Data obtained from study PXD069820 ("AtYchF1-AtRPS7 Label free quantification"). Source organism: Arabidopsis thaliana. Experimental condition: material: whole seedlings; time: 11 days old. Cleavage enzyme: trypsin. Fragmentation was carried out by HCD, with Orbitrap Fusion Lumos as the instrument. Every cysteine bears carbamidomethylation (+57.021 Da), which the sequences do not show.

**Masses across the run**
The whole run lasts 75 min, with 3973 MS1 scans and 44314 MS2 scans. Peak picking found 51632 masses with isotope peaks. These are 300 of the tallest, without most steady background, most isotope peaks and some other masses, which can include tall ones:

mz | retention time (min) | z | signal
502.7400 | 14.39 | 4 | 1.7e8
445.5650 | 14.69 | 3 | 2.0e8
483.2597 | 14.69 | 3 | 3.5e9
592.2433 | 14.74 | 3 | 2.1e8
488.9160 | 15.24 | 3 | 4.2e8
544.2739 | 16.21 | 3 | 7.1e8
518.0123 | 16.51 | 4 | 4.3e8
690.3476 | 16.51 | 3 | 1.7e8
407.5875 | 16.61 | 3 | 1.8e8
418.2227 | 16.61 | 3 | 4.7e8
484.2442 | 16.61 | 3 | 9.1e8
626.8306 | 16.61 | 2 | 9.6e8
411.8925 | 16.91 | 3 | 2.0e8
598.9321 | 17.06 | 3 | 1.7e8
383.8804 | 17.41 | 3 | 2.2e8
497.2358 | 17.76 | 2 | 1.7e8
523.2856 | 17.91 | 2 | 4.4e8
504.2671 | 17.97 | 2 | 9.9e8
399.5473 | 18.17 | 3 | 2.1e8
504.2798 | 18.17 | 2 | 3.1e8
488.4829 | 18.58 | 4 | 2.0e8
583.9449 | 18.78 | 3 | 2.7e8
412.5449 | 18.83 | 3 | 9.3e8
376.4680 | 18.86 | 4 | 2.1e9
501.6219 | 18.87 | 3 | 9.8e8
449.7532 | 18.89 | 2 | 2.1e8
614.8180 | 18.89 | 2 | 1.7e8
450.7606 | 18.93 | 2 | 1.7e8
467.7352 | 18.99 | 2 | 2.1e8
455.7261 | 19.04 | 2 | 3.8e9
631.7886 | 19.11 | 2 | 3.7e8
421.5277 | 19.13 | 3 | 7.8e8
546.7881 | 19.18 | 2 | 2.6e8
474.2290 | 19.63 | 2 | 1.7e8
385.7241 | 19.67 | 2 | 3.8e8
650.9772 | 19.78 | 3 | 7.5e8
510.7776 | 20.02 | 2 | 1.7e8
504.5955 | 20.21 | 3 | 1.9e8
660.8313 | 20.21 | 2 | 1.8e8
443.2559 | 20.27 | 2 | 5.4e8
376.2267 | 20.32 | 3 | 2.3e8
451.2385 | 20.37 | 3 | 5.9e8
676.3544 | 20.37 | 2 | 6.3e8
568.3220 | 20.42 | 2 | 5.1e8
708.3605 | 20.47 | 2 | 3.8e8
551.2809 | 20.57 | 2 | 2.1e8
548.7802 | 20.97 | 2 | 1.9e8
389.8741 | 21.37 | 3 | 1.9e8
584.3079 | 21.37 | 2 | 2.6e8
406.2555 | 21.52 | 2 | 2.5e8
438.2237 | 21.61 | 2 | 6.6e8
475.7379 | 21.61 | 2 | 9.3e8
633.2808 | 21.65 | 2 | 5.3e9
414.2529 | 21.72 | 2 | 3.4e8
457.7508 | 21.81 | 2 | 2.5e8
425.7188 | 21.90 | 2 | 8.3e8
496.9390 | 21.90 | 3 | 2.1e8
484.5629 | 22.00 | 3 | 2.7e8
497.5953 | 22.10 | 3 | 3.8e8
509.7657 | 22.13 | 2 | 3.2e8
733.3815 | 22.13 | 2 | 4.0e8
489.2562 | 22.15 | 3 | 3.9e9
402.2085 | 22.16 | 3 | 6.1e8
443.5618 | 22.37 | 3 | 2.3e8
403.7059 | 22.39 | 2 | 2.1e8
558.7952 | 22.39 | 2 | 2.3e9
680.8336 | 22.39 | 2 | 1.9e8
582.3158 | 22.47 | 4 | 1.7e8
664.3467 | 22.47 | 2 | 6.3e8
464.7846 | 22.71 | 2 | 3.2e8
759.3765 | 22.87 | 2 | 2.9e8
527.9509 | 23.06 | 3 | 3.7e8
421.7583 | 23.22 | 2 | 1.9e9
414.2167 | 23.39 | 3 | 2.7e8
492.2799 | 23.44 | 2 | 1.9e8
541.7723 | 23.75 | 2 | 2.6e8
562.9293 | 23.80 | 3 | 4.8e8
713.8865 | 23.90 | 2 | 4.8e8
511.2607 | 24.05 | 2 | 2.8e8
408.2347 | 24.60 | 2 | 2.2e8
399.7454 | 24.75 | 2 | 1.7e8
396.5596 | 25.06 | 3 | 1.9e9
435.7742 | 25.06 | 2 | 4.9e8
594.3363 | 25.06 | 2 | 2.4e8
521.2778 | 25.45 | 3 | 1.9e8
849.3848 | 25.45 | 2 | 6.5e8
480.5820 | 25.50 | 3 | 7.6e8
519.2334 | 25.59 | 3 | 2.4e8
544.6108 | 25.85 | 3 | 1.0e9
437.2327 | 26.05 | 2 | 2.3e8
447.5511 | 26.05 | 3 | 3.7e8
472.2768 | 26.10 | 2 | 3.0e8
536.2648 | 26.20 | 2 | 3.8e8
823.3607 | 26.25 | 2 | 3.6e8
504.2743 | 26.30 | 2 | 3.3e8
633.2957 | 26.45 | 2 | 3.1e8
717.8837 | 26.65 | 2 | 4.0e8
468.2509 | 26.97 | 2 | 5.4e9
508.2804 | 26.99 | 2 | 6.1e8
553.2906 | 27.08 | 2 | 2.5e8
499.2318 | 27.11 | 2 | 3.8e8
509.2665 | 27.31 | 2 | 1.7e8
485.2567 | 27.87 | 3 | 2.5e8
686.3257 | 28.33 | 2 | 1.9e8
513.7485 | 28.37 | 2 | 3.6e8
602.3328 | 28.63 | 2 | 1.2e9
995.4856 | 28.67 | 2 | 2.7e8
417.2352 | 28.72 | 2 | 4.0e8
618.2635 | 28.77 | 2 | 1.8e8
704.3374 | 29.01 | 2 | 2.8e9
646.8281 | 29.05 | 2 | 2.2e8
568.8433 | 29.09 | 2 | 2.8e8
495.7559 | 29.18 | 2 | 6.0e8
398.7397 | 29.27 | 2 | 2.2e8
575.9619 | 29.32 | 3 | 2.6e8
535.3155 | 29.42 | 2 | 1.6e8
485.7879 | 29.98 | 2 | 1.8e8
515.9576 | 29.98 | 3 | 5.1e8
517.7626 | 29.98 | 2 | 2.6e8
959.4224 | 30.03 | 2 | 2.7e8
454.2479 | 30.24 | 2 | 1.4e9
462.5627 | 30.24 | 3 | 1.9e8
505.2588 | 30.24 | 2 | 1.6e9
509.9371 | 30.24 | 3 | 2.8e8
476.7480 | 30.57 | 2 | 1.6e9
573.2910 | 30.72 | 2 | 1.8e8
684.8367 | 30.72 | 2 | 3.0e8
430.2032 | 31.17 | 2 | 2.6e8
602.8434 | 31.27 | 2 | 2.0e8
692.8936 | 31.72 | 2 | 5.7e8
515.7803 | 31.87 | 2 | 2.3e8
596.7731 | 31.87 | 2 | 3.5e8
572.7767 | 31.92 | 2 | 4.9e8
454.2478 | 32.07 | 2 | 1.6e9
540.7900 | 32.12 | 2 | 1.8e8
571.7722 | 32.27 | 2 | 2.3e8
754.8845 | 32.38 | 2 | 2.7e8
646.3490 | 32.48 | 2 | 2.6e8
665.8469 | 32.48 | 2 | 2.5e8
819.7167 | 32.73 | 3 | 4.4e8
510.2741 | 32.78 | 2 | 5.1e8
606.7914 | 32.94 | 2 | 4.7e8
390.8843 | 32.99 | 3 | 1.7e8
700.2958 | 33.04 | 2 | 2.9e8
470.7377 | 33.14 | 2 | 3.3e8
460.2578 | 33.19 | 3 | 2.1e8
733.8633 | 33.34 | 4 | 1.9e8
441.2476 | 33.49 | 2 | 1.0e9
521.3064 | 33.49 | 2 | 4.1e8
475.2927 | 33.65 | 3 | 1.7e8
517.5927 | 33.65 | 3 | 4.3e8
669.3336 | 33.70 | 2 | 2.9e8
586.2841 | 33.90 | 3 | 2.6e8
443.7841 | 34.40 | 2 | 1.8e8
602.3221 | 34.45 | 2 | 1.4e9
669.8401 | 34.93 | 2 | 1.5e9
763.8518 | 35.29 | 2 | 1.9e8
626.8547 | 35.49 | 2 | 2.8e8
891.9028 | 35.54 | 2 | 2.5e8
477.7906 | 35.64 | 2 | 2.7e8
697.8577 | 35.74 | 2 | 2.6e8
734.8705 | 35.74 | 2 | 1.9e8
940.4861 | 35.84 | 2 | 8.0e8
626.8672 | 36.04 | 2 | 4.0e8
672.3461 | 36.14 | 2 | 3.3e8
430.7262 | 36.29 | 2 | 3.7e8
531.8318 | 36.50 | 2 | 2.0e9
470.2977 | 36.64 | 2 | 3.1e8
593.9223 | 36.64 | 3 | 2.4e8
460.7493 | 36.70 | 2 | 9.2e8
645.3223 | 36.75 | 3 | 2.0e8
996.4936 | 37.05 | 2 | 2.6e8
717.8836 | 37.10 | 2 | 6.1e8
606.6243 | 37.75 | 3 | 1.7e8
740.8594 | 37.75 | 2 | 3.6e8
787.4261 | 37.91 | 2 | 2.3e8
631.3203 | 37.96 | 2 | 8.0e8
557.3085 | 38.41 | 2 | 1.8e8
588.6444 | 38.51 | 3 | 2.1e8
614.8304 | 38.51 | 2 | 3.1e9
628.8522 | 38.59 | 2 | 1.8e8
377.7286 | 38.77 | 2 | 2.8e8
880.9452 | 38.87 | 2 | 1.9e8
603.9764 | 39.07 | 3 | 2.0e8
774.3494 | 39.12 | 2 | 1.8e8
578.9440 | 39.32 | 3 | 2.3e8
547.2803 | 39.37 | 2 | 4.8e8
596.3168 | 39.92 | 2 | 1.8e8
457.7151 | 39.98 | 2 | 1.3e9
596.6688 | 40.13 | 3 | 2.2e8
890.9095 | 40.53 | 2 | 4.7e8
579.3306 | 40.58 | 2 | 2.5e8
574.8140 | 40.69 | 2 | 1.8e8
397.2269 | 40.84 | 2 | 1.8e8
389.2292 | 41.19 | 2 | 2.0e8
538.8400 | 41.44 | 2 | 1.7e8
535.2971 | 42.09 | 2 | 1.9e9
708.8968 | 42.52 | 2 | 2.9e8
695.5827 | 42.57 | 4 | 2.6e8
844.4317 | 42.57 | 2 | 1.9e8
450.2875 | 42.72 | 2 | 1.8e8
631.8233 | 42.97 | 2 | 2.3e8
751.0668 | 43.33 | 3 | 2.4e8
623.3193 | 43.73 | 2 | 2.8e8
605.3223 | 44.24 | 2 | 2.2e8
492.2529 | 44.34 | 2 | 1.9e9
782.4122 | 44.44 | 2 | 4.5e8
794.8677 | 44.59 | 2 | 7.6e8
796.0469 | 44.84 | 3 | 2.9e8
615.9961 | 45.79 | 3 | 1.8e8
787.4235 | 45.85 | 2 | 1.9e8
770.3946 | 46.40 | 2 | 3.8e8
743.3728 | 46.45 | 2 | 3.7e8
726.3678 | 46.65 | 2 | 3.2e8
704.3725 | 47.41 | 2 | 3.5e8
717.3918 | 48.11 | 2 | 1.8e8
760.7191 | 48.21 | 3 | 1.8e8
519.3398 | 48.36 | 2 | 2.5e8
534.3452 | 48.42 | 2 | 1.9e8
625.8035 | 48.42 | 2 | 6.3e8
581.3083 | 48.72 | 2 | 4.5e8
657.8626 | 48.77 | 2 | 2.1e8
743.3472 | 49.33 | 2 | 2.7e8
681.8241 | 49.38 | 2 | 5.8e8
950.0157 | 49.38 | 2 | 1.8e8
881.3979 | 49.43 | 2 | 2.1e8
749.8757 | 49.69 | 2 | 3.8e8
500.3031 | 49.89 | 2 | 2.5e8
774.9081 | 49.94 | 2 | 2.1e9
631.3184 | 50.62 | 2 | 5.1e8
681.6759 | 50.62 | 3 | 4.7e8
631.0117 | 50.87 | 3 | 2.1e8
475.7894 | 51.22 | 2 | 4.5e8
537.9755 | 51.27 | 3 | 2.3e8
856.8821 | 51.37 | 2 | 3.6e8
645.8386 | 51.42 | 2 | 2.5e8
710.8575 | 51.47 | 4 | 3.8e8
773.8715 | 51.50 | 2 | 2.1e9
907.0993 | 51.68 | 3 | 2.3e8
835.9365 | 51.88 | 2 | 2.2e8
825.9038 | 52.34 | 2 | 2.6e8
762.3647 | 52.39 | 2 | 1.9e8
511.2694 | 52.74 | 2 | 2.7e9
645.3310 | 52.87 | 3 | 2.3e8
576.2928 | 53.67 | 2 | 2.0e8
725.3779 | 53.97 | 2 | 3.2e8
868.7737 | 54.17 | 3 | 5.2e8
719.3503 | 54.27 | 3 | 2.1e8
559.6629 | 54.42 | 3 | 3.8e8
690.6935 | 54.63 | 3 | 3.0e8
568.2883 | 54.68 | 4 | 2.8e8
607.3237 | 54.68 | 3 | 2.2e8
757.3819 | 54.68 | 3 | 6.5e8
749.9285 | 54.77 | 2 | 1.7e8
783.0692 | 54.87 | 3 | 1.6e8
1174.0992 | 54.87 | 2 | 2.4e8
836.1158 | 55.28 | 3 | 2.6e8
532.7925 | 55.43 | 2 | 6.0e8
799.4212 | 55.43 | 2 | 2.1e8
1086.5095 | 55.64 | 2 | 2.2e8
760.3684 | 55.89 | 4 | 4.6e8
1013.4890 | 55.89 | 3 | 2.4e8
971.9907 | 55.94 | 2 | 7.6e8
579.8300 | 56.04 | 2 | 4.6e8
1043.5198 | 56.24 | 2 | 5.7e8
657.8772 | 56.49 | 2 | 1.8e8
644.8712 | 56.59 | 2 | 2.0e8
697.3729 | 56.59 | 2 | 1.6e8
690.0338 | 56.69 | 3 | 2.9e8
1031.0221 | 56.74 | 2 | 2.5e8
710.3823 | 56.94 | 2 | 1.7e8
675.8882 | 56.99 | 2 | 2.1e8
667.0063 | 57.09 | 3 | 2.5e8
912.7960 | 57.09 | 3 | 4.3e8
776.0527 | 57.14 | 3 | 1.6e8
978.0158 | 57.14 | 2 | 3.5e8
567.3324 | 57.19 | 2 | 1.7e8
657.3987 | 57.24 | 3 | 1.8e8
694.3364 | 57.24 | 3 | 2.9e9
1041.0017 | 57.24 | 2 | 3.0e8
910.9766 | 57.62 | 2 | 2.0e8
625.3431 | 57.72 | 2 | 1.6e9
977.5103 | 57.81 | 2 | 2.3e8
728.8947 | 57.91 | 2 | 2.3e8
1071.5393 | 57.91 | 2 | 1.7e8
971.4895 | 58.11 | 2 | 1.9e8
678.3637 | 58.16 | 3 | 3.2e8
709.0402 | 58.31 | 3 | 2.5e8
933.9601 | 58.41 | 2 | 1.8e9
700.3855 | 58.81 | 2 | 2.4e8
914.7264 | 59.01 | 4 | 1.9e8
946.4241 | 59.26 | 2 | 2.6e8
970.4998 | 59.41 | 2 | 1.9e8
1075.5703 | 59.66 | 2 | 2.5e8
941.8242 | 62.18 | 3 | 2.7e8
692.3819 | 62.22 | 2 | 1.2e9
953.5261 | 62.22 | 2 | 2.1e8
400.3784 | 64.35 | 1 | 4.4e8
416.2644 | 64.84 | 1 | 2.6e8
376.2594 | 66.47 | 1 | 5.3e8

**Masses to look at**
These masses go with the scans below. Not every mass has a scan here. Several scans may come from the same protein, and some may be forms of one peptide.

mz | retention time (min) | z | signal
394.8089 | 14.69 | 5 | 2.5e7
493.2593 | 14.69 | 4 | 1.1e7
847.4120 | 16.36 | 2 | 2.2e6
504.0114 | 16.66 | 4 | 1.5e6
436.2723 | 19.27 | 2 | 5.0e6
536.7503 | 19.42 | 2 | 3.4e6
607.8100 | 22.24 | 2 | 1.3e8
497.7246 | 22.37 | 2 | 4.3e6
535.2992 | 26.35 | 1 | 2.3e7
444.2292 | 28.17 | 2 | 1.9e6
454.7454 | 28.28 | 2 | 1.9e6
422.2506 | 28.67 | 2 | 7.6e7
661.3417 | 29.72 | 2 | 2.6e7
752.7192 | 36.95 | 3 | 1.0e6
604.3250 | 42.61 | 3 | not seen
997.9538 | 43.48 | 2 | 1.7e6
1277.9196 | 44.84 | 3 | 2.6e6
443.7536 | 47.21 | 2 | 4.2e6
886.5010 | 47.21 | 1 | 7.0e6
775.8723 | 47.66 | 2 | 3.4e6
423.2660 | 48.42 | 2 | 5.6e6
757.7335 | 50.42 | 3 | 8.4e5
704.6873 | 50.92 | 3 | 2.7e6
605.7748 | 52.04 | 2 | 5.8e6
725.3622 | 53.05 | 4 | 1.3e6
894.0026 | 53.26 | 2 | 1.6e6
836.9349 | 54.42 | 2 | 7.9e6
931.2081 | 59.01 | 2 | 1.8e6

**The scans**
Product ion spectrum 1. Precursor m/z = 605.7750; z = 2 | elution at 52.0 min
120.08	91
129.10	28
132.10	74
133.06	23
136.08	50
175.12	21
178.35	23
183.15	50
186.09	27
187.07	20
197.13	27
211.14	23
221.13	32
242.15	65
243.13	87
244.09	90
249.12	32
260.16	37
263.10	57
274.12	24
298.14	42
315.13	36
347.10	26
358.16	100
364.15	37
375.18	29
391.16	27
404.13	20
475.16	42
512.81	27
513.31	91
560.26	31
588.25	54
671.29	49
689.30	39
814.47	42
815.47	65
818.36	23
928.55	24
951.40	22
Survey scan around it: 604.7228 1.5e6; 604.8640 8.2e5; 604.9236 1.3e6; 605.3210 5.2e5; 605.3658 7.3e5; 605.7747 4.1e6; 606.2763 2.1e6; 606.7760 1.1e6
Labelled peaks:
ion	m/z
y(3)-NH3+	358.16
Imm-F	120.08
internal DQ	244.09
y(2)-NH3+	243.13
y(1)+	132.10
y(2)-H2O+	242.15
internal FD	263.10
b(6)+	588.25
b(7)-H2O+	671.29
b(5)+	475.16
b(7)+	689.30
internal TFD	364.15
y(2)+	260.16
b(4)+	315.13
internal TF	249.12
internal TF-CO	221.13
y(3)+	375.18
internal FDQ	391.16
b(3)+	186.09
internal GEC	347.10
internal CL	274.12
b(8)-H2O+	818.36
b(9)+	951.40
internal GGEC	404.13
internal GE	187.07
Plausible peptides:
1. AGGECLTFDQL (99%)
Source protein: Large ribosomal subunit protein eL18y (RPL18B, P42791) (or a close relative)

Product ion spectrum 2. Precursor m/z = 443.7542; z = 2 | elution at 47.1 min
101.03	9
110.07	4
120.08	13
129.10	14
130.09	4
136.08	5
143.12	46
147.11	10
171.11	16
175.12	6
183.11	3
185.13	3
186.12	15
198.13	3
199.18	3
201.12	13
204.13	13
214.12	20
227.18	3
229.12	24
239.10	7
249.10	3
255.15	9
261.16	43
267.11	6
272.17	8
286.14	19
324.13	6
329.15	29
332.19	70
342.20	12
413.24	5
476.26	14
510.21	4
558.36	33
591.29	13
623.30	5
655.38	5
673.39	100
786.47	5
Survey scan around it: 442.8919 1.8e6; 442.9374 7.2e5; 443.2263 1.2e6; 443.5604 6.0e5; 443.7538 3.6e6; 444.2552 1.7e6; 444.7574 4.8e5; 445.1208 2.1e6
Labelled peaks:
ion	m/z
y(7)+	673.39
y(4)+	332.19
y(3)+	261.16
y(6)+	558.36
b(3)+	329.15
internal ID	229.12
b(2)+	214.12
a(2)+	186.12
y(1)-H2O+	129.10
y(2)+	204.13
internal ID-CO	201.12
internal IDL	342.20
y(1)+	147.11
b(1)+	101.03
y(8)+	786.47
internal DLIA	413.24
y(7)-H2O+	655.38
y(1)-NH3+	130.09
internal LI-CO	199.18
internal IA	185.13
internal LI	227.18
Plausible peptides:
1. [+43.0058]-GIDLIAGGK (85%)
Source protein: Large ribosomal subunit protein eL18y (RPL18B, P42791) (or a close relative)

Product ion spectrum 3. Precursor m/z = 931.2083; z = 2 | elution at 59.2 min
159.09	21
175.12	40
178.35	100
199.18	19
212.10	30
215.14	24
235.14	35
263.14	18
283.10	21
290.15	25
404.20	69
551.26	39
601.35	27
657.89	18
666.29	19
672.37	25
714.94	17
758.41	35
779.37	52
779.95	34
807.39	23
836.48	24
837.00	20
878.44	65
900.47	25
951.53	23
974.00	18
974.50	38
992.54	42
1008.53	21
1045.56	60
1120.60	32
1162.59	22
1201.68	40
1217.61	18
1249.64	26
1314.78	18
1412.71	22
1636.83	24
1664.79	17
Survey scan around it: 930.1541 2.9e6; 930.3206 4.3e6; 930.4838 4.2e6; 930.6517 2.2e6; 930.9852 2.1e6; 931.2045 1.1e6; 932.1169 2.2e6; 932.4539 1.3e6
Labelled peaks: nothing assigned
Plausible peptides: none found

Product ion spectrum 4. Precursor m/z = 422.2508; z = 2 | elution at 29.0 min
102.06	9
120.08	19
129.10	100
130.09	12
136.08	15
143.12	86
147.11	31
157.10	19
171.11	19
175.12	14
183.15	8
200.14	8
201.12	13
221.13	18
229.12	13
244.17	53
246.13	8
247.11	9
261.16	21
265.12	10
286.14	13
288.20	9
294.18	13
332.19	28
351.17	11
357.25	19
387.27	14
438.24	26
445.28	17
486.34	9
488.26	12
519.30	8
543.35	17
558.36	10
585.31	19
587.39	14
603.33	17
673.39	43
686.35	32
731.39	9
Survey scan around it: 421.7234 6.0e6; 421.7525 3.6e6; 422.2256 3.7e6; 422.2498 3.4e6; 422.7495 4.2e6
Against scan 2, this peptide measures about 43.01 Da lighter. Shared peaks include that scan's y(1)+, y(3)+, y(4)+, y(6)+ and y(7)+. Shifted by that mass: that scan's b(2)+ to 171.11, b(3)+ to 286.14.
Labelled peaks:
ion	m/z
y(1)-H2O+	129.10
a(2)+	143.12
y(7)+	673.39
y(1)+	147.11
y(4)+	332.19
y(3)+	261.16
b(2)+	171.11
y(5)+	445.28
b(3)+	286.14
y(1)-NH3+	130.09
y(6)+	558.36
Plausible peptides:
1. GIDLIAGGK (99%)
Source protein: Large ribosomal subunit protein eL18y (RPL18B, P42791) (or a close relative)

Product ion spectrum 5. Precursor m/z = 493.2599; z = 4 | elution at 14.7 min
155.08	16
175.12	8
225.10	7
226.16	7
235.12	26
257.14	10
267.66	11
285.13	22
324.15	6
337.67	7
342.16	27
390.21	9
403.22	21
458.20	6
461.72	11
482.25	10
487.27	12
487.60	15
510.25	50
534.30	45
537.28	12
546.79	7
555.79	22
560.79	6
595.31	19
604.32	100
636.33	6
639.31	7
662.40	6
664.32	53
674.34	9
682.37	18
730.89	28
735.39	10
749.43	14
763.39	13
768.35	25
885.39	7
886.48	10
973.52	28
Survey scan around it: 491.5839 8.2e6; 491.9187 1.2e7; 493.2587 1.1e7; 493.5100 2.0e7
Labelled peaks:
ion	m/z
y(10)++	604.32
b(7)+	664.32
b(5)+	510.25
y(4)+	534.30
y(13)++	730.89
y(8)+	973.52
b(3)+	342.16
internal PH	235.12
y(9)++	555.79
b(2)+	285.13
y(10)+++	403.22
y(10)-H2O++	595.31
y(12)++	682.37
internal GP	155.08
y(13)+++	487.60
y(6)+	749.43
b(8)+	763.39
y(8)++	487.27
y(4)++	267.66
y(7)+	886.48
a(2)+	257.14
a(5)+	482.25
internal PHSHSK	674.34
y(1)+	175.12
internal HS	225.10
y(9)-H2O++	546.79
internal KP	226.16
b(3)-H2O+	324.15
y(5)+	662.40
a(7)+	636.33
Plausible peptides:
1. HFGPAPGVPHSHSKPYVR (99%)
Source protein: Large ribosomal subunit protein eL18y (RPL18B, P42791)

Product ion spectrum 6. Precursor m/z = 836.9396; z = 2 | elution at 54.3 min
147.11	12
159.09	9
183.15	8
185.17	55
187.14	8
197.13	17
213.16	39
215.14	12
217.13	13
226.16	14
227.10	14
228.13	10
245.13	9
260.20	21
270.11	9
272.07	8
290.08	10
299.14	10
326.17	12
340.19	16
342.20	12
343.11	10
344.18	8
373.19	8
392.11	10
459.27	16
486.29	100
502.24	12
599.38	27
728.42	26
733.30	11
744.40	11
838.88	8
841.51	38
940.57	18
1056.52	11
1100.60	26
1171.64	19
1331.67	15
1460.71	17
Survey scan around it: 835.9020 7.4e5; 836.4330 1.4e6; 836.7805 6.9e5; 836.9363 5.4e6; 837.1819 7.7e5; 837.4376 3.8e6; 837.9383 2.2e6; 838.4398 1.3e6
Labelled peaks:
ion	m/z
y(4)+	486.29
a(2)+	185.17
b(2)+	213.16
y(7)+	841.51
y(5)+	599.38
y(6)+	728.42
y(9)+	1100.60
y(2)+	260.20
y(10)+	1171.64
y(8)+	940.57
y(12)+	1460.71
internal ELP	340.19
y(11)+	1331.67
internal PE	227.10
b(4)+	502.24
b(3)+	342.20
y(1)+	147.11
b(6)+	733.30
internal CAC	392.11
internal EC	290.08
internal EC-H2O	272.07
internal CVI	373.19
Plausible peptides:
1. IVECACVIELPELK (99%)
Source protein: Adenine phosphoribosyltransferase 1, chloroplastic (APT1, P31166)

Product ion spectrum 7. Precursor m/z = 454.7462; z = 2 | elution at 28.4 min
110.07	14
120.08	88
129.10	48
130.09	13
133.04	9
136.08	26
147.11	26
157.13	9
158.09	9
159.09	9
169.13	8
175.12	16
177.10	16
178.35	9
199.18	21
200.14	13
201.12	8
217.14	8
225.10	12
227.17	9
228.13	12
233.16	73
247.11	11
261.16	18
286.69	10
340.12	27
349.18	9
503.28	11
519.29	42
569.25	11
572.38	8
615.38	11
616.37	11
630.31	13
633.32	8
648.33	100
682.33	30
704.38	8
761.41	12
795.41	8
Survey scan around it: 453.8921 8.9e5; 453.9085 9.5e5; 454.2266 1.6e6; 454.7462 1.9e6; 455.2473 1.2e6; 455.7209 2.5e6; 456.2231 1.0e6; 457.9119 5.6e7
Labelled peaks:
ion	m/z
y(6)+	648.33
Imm-F	120.08
a(2)+	233.16
y(5)+	519.29
b(2)+	261.16
y(1)+	175.12
y(7)+	761.41
y(3)+	349.18
y(1)-NH3+	158.09
internal LS	201.12
Plausible peptides:
1. FLEGLSSR (75%)
2. FLEESRK (15%)
Source protein: Predicted proline-rich protein (At4g28300, Q9M0H8), if the peptide is right

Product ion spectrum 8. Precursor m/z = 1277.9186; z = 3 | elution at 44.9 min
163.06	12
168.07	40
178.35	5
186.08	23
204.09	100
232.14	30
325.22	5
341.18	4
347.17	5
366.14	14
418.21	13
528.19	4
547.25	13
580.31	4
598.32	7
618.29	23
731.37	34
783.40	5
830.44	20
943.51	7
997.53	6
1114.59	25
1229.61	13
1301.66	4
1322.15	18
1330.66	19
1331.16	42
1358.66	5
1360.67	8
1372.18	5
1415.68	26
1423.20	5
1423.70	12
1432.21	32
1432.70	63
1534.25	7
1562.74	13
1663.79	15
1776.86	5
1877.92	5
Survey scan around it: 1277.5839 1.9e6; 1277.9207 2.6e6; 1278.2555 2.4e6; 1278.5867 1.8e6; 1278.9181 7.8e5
Labelled peaks: nothing assigned
Plausible peptides: unassigned

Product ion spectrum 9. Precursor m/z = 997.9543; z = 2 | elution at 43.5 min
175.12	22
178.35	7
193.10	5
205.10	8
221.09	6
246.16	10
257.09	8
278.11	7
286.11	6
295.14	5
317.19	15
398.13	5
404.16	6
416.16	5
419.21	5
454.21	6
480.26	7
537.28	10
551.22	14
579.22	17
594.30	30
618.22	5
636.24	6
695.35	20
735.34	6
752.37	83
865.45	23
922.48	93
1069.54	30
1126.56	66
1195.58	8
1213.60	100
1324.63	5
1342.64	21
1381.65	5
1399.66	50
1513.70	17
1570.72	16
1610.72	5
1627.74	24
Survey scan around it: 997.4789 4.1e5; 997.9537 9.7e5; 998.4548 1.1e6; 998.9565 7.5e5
Labelled peaks:
ion	m/z
y(13)+	1213.60
y(10)+	922.48
y(8)+	752.37
y(12)+	1126.56
y(15)+	1399.66
y(11)+	1069.54
y(6)+	594.30
y(18)+	1627.74
y(9)+	865.45
y(1)+	175.12
y(14)+	1342.64
y(7)+	695.35
b(6)-NH3+	579.22
y(16)+	1513.70
y(17)+	1570.72
y(3)+	317.19
y(2)+	246.16
y(5)+	537.28
b(2)+	205.10
y(13)-H2O+	1195.58
internal GYG	278.11
y(4)+	480.26
internal GY	221.09
internal GGNG	286.11
b(7)-NH3+	636.24
y(8)-NH3+	735.34
y(18)-NH3+	1610.72
y(15)-H2O+	1381.65
y(14)-H2O+	1324.63
internal GY-CO	193.10
Plausible peptides:
1. FGYGGNGESGFGLGTGGYAAR (99%)
Source protein: RRM domain-containing protein (C24_LOCUS11950, A0A5S9XA36)

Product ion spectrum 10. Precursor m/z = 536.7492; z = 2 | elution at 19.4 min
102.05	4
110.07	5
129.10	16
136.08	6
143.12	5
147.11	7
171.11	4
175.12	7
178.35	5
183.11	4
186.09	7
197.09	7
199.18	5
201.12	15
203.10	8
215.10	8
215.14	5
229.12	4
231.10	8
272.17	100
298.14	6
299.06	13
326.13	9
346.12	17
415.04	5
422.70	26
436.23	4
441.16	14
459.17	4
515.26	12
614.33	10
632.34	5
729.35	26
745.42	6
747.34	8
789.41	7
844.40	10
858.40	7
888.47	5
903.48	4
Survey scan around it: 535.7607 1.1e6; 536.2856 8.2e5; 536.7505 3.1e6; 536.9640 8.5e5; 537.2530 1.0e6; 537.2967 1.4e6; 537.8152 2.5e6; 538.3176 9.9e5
Labelled peaks:
ion	m/z
y(2)+	272.17
y(6)+	729.35
internal TED	346.12
b(4)-H2O+	441.16
y(4)+	515.26
y(5)+	614.33
b(3)-H2O+	326.13
internal TE	231.10
b(2)+	215.10
internal TE-CO	203.10
b(2)-H2O+	197.09
y(7)+	858.40
y(1)+	175.12
Imm-E	102.05
b(4)+	459.17
Plausible peptides:
1. [+42.0106]-ATEDVQDPR (99%)
Source protein: Adenine phosphoribosyltransferase 1, chloroplastic (APT1, P31166)

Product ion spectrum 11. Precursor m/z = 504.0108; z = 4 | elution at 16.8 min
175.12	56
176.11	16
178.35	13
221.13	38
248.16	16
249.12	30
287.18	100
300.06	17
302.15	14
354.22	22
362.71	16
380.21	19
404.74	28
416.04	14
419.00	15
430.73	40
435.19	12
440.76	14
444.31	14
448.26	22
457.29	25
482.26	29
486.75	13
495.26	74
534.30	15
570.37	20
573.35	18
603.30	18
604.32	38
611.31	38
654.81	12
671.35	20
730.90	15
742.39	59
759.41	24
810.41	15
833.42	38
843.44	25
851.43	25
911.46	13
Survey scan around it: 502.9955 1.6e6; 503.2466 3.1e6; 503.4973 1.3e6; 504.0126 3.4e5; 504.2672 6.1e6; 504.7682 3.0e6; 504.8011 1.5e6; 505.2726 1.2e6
Labelled peaks:
ion	m/z
y(1)+	175.12
y(10)++	604.32
y(16)++	843.44
y(4)+	534.30
y(13)++	730.90
Plausible peptides:
1. [+43.0058]-HFGPAPGVPHSHSKPYVR (35%)
Source protein: Large ribosomal subunit protein eL18y (RPL18B, P42791), if the peptide is right

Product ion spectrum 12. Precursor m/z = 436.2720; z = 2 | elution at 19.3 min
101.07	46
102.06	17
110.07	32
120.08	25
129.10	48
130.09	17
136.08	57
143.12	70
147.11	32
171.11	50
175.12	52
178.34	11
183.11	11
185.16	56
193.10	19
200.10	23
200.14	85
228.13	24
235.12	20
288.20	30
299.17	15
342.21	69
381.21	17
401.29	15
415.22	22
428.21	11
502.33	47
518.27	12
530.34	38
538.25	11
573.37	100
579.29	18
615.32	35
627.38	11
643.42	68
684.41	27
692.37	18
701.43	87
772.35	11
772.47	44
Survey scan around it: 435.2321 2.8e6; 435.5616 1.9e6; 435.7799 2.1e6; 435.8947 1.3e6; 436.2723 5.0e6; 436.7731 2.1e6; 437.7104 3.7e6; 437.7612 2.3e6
Labelled peaks:
ion	m/z
y(5)+	573.37
y(6)+	701.43
a(2)+	143.12
y(6)-H2O++	342.21
y(1)+	175.12
b(2)+	171.11
y(4)+	502.33
Imm-Q	101.07
y(7)+	772.47
y(2)+	288.20
y(6)-NH3+	684.41
internal AQ	200.10
y(3)+	401.29
b(3)+	299.17
Plausible peptides:
1. VAQATILR (99%)
Source protein: Glutamate dehydrogenase 1 (GDH1, Q43314)

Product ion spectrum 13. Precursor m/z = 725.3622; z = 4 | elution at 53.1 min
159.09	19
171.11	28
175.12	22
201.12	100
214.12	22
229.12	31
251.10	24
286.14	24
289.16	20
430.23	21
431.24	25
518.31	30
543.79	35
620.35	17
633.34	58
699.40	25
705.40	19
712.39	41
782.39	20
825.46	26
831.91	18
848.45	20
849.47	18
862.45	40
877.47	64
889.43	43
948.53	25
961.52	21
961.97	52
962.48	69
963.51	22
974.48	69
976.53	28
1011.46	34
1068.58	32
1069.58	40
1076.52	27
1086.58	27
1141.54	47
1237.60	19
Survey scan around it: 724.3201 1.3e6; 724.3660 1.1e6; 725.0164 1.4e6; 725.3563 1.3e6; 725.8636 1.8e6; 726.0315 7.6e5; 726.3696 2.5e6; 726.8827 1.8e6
Labelled peaks:
ion	m/z
b(7)+	877.47
b(5)+	633.34
y(17)++	961.97
y(10)+	1141.54
b(6)-H2O+	712.39
b(8)+	976.53
y(19)-NH3++	1076.52
y(1)+	175.12
b(7)-H2O++	430.23
y(2)+	289.16
a(7)+	849.47
y(15)++	831.91
Plausible peptides:
1. RAELYPFVPYDVVAHPYASGVYDNR (90%)
Source protein: Heavy metal-associated isoprenylated plant protein 25 (HIPP25, O49613)

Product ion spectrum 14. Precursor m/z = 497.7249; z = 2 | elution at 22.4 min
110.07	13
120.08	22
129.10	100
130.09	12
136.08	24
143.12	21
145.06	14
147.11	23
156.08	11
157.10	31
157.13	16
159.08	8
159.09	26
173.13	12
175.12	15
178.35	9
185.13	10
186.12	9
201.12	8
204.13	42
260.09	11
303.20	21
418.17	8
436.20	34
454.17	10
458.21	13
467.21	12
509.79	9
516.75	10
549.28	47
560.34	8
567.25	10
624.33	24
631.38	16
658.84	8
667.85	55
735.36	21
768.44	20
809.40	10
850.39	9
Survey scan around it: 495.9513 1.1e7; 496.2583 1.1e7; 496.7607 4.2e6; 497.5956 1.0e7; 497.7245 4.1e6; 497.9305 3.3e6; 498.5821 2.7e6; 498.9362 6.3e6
Labelled peaks:
ion	m/z
y(4)+	549.28
y(3)+	436.20
Imm-W	159.09
y(5)+	735.36
y(1)+	175.12
b(2)+	145.06
b(3)+	260.09
y(6)+	850.39
Plausible peptides:
1. SGDWICTR (99%)
Source protein: At3g15680 (At3g15680, Q9LW11)

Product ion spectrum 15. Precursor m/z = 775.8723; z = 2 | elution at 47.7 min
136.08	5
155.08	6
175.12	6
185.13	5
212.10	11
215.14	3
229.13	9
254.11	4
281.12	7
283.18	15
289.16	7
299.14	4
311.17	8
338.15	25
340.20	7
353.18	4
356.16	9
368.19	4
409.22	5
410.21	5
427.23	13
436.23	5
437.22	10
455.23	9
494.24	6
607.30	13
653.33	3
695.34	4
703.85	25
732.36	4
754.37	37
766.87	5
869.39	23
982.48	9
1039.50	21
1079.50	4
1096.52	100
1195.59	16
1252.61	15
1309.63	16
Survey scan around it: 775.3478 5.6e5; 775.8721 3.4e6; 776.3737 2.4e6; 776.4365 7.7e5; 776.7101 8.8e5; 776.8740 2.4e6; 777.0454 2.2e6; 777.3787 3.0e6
Labelled peaks:
ion	m/z
y(11)+	1096.52
y(7)+	754.37
y(15)++	703.85
b(5)-H2O+	338.15
y(8)+	869.39
y(10)+	1039.50
y(14)+	1309.63
y(12)+	1195.59
y(13)+	1252.61
y(6)+	607.30
a(6)+	427.23
internal GPG	212.10
b(6)-H2O+	437.22
y(9)+	982.48
b(5)+	356.16
b(6)+	455.23
internal PGGV	311.17
b(4)-H2O+	281.12
y(3)+	289.16
internal GP	155.08
y(1)+	175.12
b(7)-H2O+	494.24
parent-H2O++	766.87
y(4)+	436.23
b(4)+	299.14
internal PGGVG	368.19
y(11)-NH3+	1079.50
y(16)++	732.36
Plausible peptides:
1. SGPGGVGGLDFGNFGGR (99%)
Source protein: At3g15680 (At3g15680, Q9LW11)

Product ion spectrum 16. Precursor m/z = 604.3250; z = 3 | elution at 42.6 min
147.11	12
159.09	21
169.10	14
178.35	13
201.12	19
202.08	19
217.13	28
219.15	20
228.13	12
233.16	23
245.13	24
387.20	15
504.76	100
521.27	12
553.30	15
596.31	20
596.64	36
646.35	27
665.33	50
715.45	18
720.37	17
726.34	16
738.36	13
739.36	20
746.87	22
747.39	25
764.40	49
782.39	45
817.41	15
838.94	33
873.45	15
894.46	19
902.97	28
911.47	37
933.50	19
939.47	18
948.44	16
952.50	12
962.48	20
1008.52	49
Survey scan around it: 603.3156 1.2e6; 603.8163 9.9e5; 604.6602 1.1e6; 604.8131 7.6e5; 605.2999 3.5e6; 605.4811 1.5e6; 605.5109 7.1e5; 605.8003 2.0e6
Labelled peaks:
ion	m/z
y(11)-H2O++	596.31
b(7)+	715.45
y(6)+	726.34
y(1)+	147.11
Plausible peptides:
1. KIFVGGLPSSVTESDFK (60%)
Source protein: RRM domain-containing protein (C24_LOCUS11950, A0A5S9XA36), if the peptide is right

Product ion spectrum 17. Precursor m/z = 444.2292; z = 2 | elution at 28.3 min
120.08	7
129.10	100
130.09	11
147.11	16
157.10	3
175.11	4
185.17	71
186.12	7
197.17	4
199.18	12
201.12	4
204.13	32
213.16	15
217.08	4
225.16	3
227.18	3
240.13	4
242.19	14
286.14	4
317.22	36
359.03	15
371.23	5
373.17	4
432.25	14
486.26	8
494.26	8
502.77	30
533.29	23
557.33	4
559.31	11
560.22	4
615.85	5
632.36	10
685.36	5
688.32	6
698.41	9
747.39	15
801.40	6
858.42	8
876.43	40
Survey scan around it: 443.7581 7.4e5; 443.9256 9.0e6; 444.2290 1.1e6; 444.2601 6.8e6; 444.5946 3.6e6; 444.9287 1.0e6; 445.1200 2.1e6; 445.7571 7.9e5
Labelled peaks:
ion	m/z
y(1)-H2O+	129.10
y(1)+	147.11
y(2)-H2O+	242.19
y(1)-NH3+	130.09
Imm-F	120.08
y(5)+	685.36
a(2)+	175.11
Plausible peptides:
1. TTYDFIK (90%)
Source protein: Ureidoglycolate hydrolase (At2g35820, A0A1P8B223)
Looks chimeric with: VILKEDVTDLGK, charge 3, m/z 443.93; its peaks: y(2)+ 204.13, b(2)+ 213.16, y(3)+ 317.22, y(4)+ 432.25, y(5)+ 533.29, y(6)+ 632.36, b(6)+ 698.41, y(7)+ 747.39, y(8)+ 876.43

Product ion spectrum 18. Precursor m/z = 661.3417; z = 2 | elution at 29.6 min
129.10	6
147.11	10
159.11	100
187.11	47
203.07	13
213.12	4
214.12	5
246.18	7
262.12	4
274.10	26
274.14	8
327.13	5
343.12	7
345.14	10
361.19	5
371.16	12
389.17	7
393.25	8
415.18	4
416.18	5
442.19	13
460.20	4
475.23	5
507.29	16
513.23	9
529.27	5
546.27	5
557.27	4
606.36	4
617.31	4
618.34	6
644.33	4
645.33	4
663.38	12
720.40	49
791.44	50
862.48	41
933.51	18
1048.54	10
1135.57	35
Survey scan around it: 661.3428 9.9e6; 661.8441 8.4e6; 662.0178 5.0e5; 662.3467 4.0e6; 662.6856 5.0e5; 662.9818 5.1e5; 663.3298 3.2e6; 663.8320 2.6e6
Labelled peaks:
ion	m/z
a(2)+	159.11
y(8)+	791.44
y(7)+	720.40
b(2)+	187.11
y(9)+	862.48
y(12)+	1135.57
internal SDA	274.10
y(10)+	933.51
y(4)+	507.29
b(5)-H2O+	442.19
internal SD	203.07
b(4)-H2O+	371.16
y(6)+	663.38
y(11)+	1048.54
y(1)+	147.11
internal SDAA	345.14
b(6)-H2O+	513.23
y(3)+	393.25
b(3)+	274.14
y(2)+	246.18
b(4)+	389.17
y(1)-H2O+	129.10
internal VNF	361.19
internal VN	214.12
b(5)+	460.20
internal NF	262.12
y(5)+	606.36
Plausible peptides:
1. SVSDAAAGGVNFVK (99%)
Source protein: Stress-induced protein KIN1 (KIN1, P18612)

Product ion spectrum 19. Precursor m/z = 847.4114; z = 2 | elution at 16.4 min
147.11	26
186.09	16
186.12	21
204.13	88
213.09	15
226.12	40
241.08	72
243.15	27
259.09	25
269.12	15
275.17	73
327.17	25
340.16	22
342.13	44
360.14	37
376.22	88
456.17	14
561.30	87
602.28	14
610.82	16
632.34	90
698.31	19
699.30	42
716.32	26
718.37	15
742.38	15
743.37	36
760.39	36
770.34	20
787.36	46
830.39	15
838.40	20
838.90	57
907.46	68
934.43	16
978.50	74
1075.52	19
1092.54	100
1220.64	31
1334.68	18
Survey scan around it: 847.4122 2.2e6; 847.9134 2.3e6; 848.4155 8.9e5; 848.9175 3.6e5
Labelled peaks:
ion	m/z
y(11)+	1092.54
y(7)+	632.34
y(4)+	376.22
y(2)+	204.13
y(6)+	561.30
y(10)+	978.50
y(3)+	275.17
b(2)-H2O+	241.08
y(9)+	907.46
parent-NH3++	838.90
b(7)+	787.36
b(3)-H2O+	342.13
b(6)-NH3+	699.30
b(3)+	360.14
y(8)-NH3+	743.37
y(8)+	760.39
y(12)+	1220.64
internal NK	243.15
b(6)+	716.32
y(1)+	147.11
b(2)+	259.09
y(2)-H2O+	186.12
b(7)-NH3+	770.34
parent-H2O++	838.40
b(6)-H2O+	698.31
y(11)-NH3+	1075.52
y(13)+	1334.68
b(8)+	934.43
internal NA	186.09
y(12)++	610.82
y(14)++	718.37
b(4)-H2O+	456.17
Plausible peptides:
1. [+42.0106]-SETNKNAFQAGQTAGK (99%)
Source protein: Stress-induced protein KIN1 (KIN1, P18612)

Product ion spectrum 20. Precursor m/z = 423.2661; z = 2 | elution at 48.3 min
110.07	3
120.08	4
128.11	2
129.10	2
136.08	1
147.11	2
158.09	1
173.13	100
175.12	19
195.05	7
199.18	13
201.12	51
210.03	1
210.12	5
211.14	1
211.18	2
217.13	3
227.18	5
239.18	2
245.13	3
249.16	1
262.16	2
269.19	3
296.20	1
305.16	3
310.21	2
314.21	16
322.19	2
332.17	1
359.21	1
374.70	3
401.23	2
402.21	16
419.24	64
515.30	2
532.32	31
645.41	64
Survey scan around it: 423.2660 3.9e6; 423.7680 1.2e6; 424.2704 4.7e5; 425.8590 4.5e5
Labelled peaks:
ion	m/z
a(2)+	173.13
y(3)+	419.24
y(5)+	645.41
b(2)+	201.12
y(4)+	532.32
y(1)+	175.12
b(3)+	314.21
y(3)-NH3+	402.21
internal LL-CO	199.18
internal LL	227.18
Imm-F	120.08
internal PF	245.13
y(2)-NH3+	305.16
internal PF-CO	217.13
y(3)-H2O+	401.23
y(4)-NH3+	515.30
y(2)+	322.19
y(1)-NH3+	158.09
internal IP	211.14
b(3)-H2O+	296.20
Plausible peptides:
1. SLLIPFR (85%)
Source protein: Glutamate dehydrogenase 1 (GDH1, Q43314) (or a close relative)

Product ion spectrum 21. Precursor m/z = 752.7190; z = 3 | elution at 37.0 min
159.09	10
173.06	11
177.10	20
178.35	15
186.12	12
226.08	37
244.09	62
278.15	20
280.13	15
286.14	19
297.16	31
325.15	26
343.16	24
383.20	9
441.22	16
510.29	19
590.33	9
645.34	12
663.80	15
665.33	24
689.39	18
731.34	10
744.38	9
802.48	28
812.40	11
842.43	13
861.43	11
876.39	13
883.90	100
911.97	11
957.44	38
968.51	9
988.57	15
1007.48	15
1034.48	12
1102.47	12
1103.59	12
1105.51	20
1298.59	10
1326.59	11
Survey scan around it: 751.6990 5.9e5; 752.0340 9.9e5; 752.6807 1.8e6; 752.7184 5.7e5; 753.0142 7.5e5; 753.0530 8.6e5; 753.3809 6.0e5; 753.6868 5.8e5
Labelled peaks:
ion	m/z
a(3)+	278.15
a(2)+	177.10
y(16)++	911.97
y(9)+	968.51
Plausible peptides:
1. GFTQTFEINHLNGEHVVSVK (60%)
Source protein: Jacalin-related lectin 20 (JAL20, O80998), if the peptide is right

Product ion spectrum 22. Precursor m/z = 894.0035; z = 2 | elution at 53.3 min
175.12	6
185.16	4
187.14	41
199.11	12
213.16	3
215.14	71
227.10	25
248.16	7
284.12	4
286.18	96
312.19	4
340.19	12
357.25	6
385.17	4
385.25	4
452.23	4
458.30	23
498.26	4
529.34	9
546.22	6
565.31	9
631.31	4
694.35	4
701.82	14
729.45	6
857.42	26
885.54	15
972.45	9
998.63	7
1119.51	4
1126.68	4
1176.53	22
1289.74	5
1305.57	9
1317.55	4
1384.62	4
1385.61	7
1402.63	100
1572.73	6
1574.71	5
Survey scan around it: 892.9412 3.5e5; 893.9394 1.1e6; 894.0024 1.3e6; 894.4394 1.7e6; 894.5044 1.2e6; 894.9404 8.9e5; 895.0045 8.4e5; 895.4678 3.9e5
Labelled peaks:
ion	m/z
y(4)+	458.30
y(9)+	885.54
y(5)+	529.34
y(2)+	248.16
y(10)+	998.63
y(7)+	729.45
y(12)+	1289.74
y(11)+	1126.68
b(4)+	385.17
b(5)+	498.26
Plausible peptides:
1. ASPELYQIGVTVAPITK (90%)
Source protein: Jacalin-related lectin 20 (JAL20, O80998)
Looks chimeric with: TIAVPEGFDYELYNR, charge 2, m/z 893.94; its peaks: y(1)+ 175.12, b(2)+ 215.14, b(3)+ 286.18, b(4)+ 385.25, y(3)+ 452.23, y(4)+ 565.31, y(5)+ 694.35, y(6)+ 857.42, y(7)+ 972.45, y(8)+ 1119.51, y(9)+ 1176.53, y(10)+ 1305.57, y(11)+ 1402.63, y(13)+ 1572.73

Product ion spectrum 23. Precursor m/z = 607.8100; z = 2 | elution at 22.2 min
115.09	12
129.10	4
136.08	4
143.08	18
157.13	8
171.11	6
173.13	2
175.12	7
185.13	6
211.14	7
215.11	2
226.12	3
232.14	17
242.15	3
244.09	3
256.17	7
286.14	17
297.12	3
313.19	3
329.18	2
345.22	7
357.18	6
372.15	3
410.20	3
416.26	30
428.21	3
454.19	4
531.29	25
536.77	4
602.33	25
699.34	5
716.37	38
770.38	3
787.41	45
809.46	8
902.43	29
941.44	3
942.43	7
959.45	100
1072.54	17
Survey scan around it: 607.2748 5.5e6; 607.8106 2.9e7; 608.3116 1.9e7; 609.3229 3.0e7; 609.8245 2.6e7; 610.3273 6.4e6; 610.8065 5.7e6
Labelled peaks:
ion	m/z
y(8)+	787.41
y(5)+	602.33
y(2)+	232.14
y(1)+	175.12
y(3)+	345.22
b(3)-H2O+	410.20
b(3)+	428.21
y(8)-NH3+	770.38
y(2)-NH3+	215.11
Plausible peptides:
1. [+42.0106]-EKQGGAQELGR (99%)
Source protein: Uncharacterized protein (AN1_LOCUS7707, A0A654ETT7)

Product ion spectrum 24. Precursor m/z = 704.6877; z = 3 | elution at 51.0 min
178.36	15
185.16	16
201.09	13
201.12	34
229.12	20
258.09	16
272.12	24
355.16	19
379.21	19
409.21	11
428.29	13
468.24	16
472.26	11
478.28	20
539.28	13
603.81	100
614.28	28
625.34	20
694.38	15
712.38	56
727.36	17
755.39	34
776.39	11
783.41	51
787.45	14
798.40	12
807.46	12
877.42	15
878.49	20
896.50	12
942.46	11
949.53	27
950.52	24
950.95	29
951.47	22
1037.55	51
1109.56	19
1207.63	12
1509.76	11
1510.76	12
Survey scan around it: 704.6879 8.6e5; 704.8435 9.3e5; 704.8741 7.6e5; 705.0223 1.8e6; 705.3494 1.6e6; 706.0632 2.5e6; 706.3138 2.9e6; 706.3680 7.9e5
Labelled peaks:
ion	m/z
y(6)+	712.38
y(7)+	783.41
y(10)-NH3+	1037.55
a(2)+	201.12
y(14)++	755.39
internal PKDDGT	614.28
y(4)+	478.28
y(5)+	625.34
b(2)+	229.12
y(8)-H2O+	878.49
y(3)+	379.21
y(14)+ 13C	1510.76
y(8)+	896.50
y(14)+	1509.76
y(17)++	942.46
Plausible peptides:
1. VECTIPKDDGTLASFVGFR (90%)
Source protein: Glutamate dehydrogenase 1 (GDH1, Q43314) (or a close relative)

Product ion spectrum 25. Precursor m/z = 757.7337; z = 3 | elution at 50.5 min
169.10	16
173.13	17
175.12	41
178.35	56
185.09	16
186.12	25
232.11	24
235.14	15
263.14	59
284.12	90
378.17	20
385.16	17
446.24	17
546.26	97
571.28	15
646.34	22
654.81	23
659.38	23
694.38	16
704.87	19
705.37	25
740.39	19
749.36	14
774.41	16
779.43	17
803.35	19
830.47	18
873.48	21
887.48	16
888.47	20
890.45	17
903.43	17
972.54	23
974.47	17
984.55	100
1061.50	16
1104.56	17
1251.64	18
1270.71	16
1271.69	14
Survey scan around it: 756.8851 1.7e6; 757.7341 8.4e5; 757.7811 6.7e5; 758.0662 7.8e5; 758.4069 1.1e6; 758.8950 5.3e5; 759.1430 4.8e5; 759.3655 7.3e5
Labelled peaks:
ion	m/z
y(10)+	984.55
y(1)+	175.12
y(7)+	659.38
y(20)++	972.54
b(7)+	803.35
b(14)-H2O++	740.39
b(3)+	385.16
y(13)+	1270.71
y(21)+++	694.38
y(8)+	774.41
b(11)-H2O++	571.28
Plausible peptides:
1. [+43.0058]-FHGYSPAVVTGKPIDLGGSLGR (40%)
Source protein: Glutamate dehydrogenase 1 (GDH1, Q43314), if the peptide is right

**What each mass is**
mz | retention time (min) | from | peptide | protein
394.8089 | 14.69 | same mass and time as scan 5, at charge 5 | HFGPAPGVPHSHSKPYVR | RPL18B
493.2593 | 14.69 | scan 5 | HFGPAPGVPHSHSKPYVR | RPL18B
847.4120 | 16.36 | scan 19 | [+42.0106]-SETNKNAFQAGQTAGK | KIN1
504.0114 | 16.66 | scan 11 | [+43.0058]-HFGPAPGVPHSHSKPYVR (only a guess) | RPL18B, if the peptide is right
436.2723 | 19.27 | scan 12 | VAQATILR | GDH1
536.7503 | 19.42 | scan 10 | [+42.0106]-ATEDVQDPR | APT1
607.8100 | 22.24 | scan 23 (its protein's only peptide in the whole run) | [+42.0106]-EKQGGAQELGR | Uncharacterized protein (A0A654ETT7) (rests on one peptide)
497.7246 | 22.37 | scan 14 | SGDWICTR | At3g15680 (Q9LW11)
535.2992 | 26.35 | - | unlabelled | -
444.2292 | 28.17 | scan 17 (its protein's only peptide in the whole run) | TTYDFIK | Ureidoglycolate hydrolase (A0A1P8B223) (rests on one peptide)
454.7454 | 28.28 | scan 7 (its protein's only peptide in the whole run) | FLEGLSSR (uncertain) | Predicted proline-rich protein (Q9M0H8), if the peptide is right (rests on one peptide)
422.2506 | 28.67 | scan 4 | GIDLIAGGK | RPL18B (or a close relative)
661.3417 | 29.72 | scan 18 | SVSDAAAGGVNFVK | KIN1
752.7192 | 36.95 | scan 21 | GFTQTFEINHLNGEHVVSVK (uncertain) | JAL20, if the peptide is right
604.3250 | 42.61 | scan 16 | KIFVGGLPSSVTESDFK (uncertain) | RRM domain-containing protein (A0A5S9XA36), if the peptide is right
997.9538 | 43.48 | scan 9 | FGYGGNGESGFGLGTGGYAAR | RRM domain-containing protein (A0A5S9XA36)
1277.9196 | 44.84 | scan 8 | unlabelled | -
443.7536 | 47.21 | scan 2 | [+43.0058]-GIDLIAGGK | RPL18B (or a close relative)
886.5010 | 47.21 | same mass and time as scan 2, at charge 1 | [+43.0058]-GIDLIAGGK | RPL18B (or a close relative)
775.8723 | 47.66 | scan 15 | SGPGGVGGLDFGNFGGR | At3g15680 (Q9LW11)
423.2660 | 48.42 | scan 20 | SLLIPFR | GDH1 (or a close relative)
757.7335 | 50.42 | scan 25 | [+43.0058]-FHGYSPAVVTGKPIDLGGSLGR (only a guess) | GDH1, if the peptide is right
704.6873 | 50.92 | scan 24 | VECTIPKDDGTLASFVGFR | GDH1 (or a close relative)
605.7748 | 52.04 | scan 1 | AGGECLTFDQL | RPL18B (or a close relative)
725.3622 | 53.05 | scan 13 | RAELYPFVPYDVVAHPYASGVYDNR | HIPP25
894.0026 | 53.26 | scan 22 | ASPELYQIGVTVAPITK | JAL20
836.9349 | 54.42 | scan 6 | IVECACVIELPELK | APT1
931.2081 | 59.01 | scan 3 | unlabelled | -

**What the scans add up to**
- Scans 1, 2, 4 and 5: 3 peptides of Large ribosomal subunit protein eL18y (RPL18B, P42791). These scans cover residues 2-10, 115-125 and 150-167 of its 187 residues. 2 of the peptides could also come from a close relative. Scan 11 may belong here too.
- Scans 6 and 10: 2 peptides of Adenine phosphoribosyltransferase 1, chloroplastic (APT1, P31166). These scans cover residues 62-70 and 212-225 of its 243 residues.
- Scans 12, 20 and 24: 3 peptides of Glutamate dehydrogenase 1 (GDH1, Q43314). These scans cover residues 27-33, 37-55 and 400-407 of its 411 residues. 2 of the peptides could also come from a close relative. Scan 25 may belong here too.
- Scans 14 and 15: 2 peptides of At3g15680 (At3g15680, Q9LW11). These scans cover residues 31-47 and 128-135 of its 164 residues.
- Scans 18 and 19: 2 peptides of Stress-induced protein KIN1 (KIN1, P18612). These scans cover residues 2-17 and 46-59 of its 66 residues.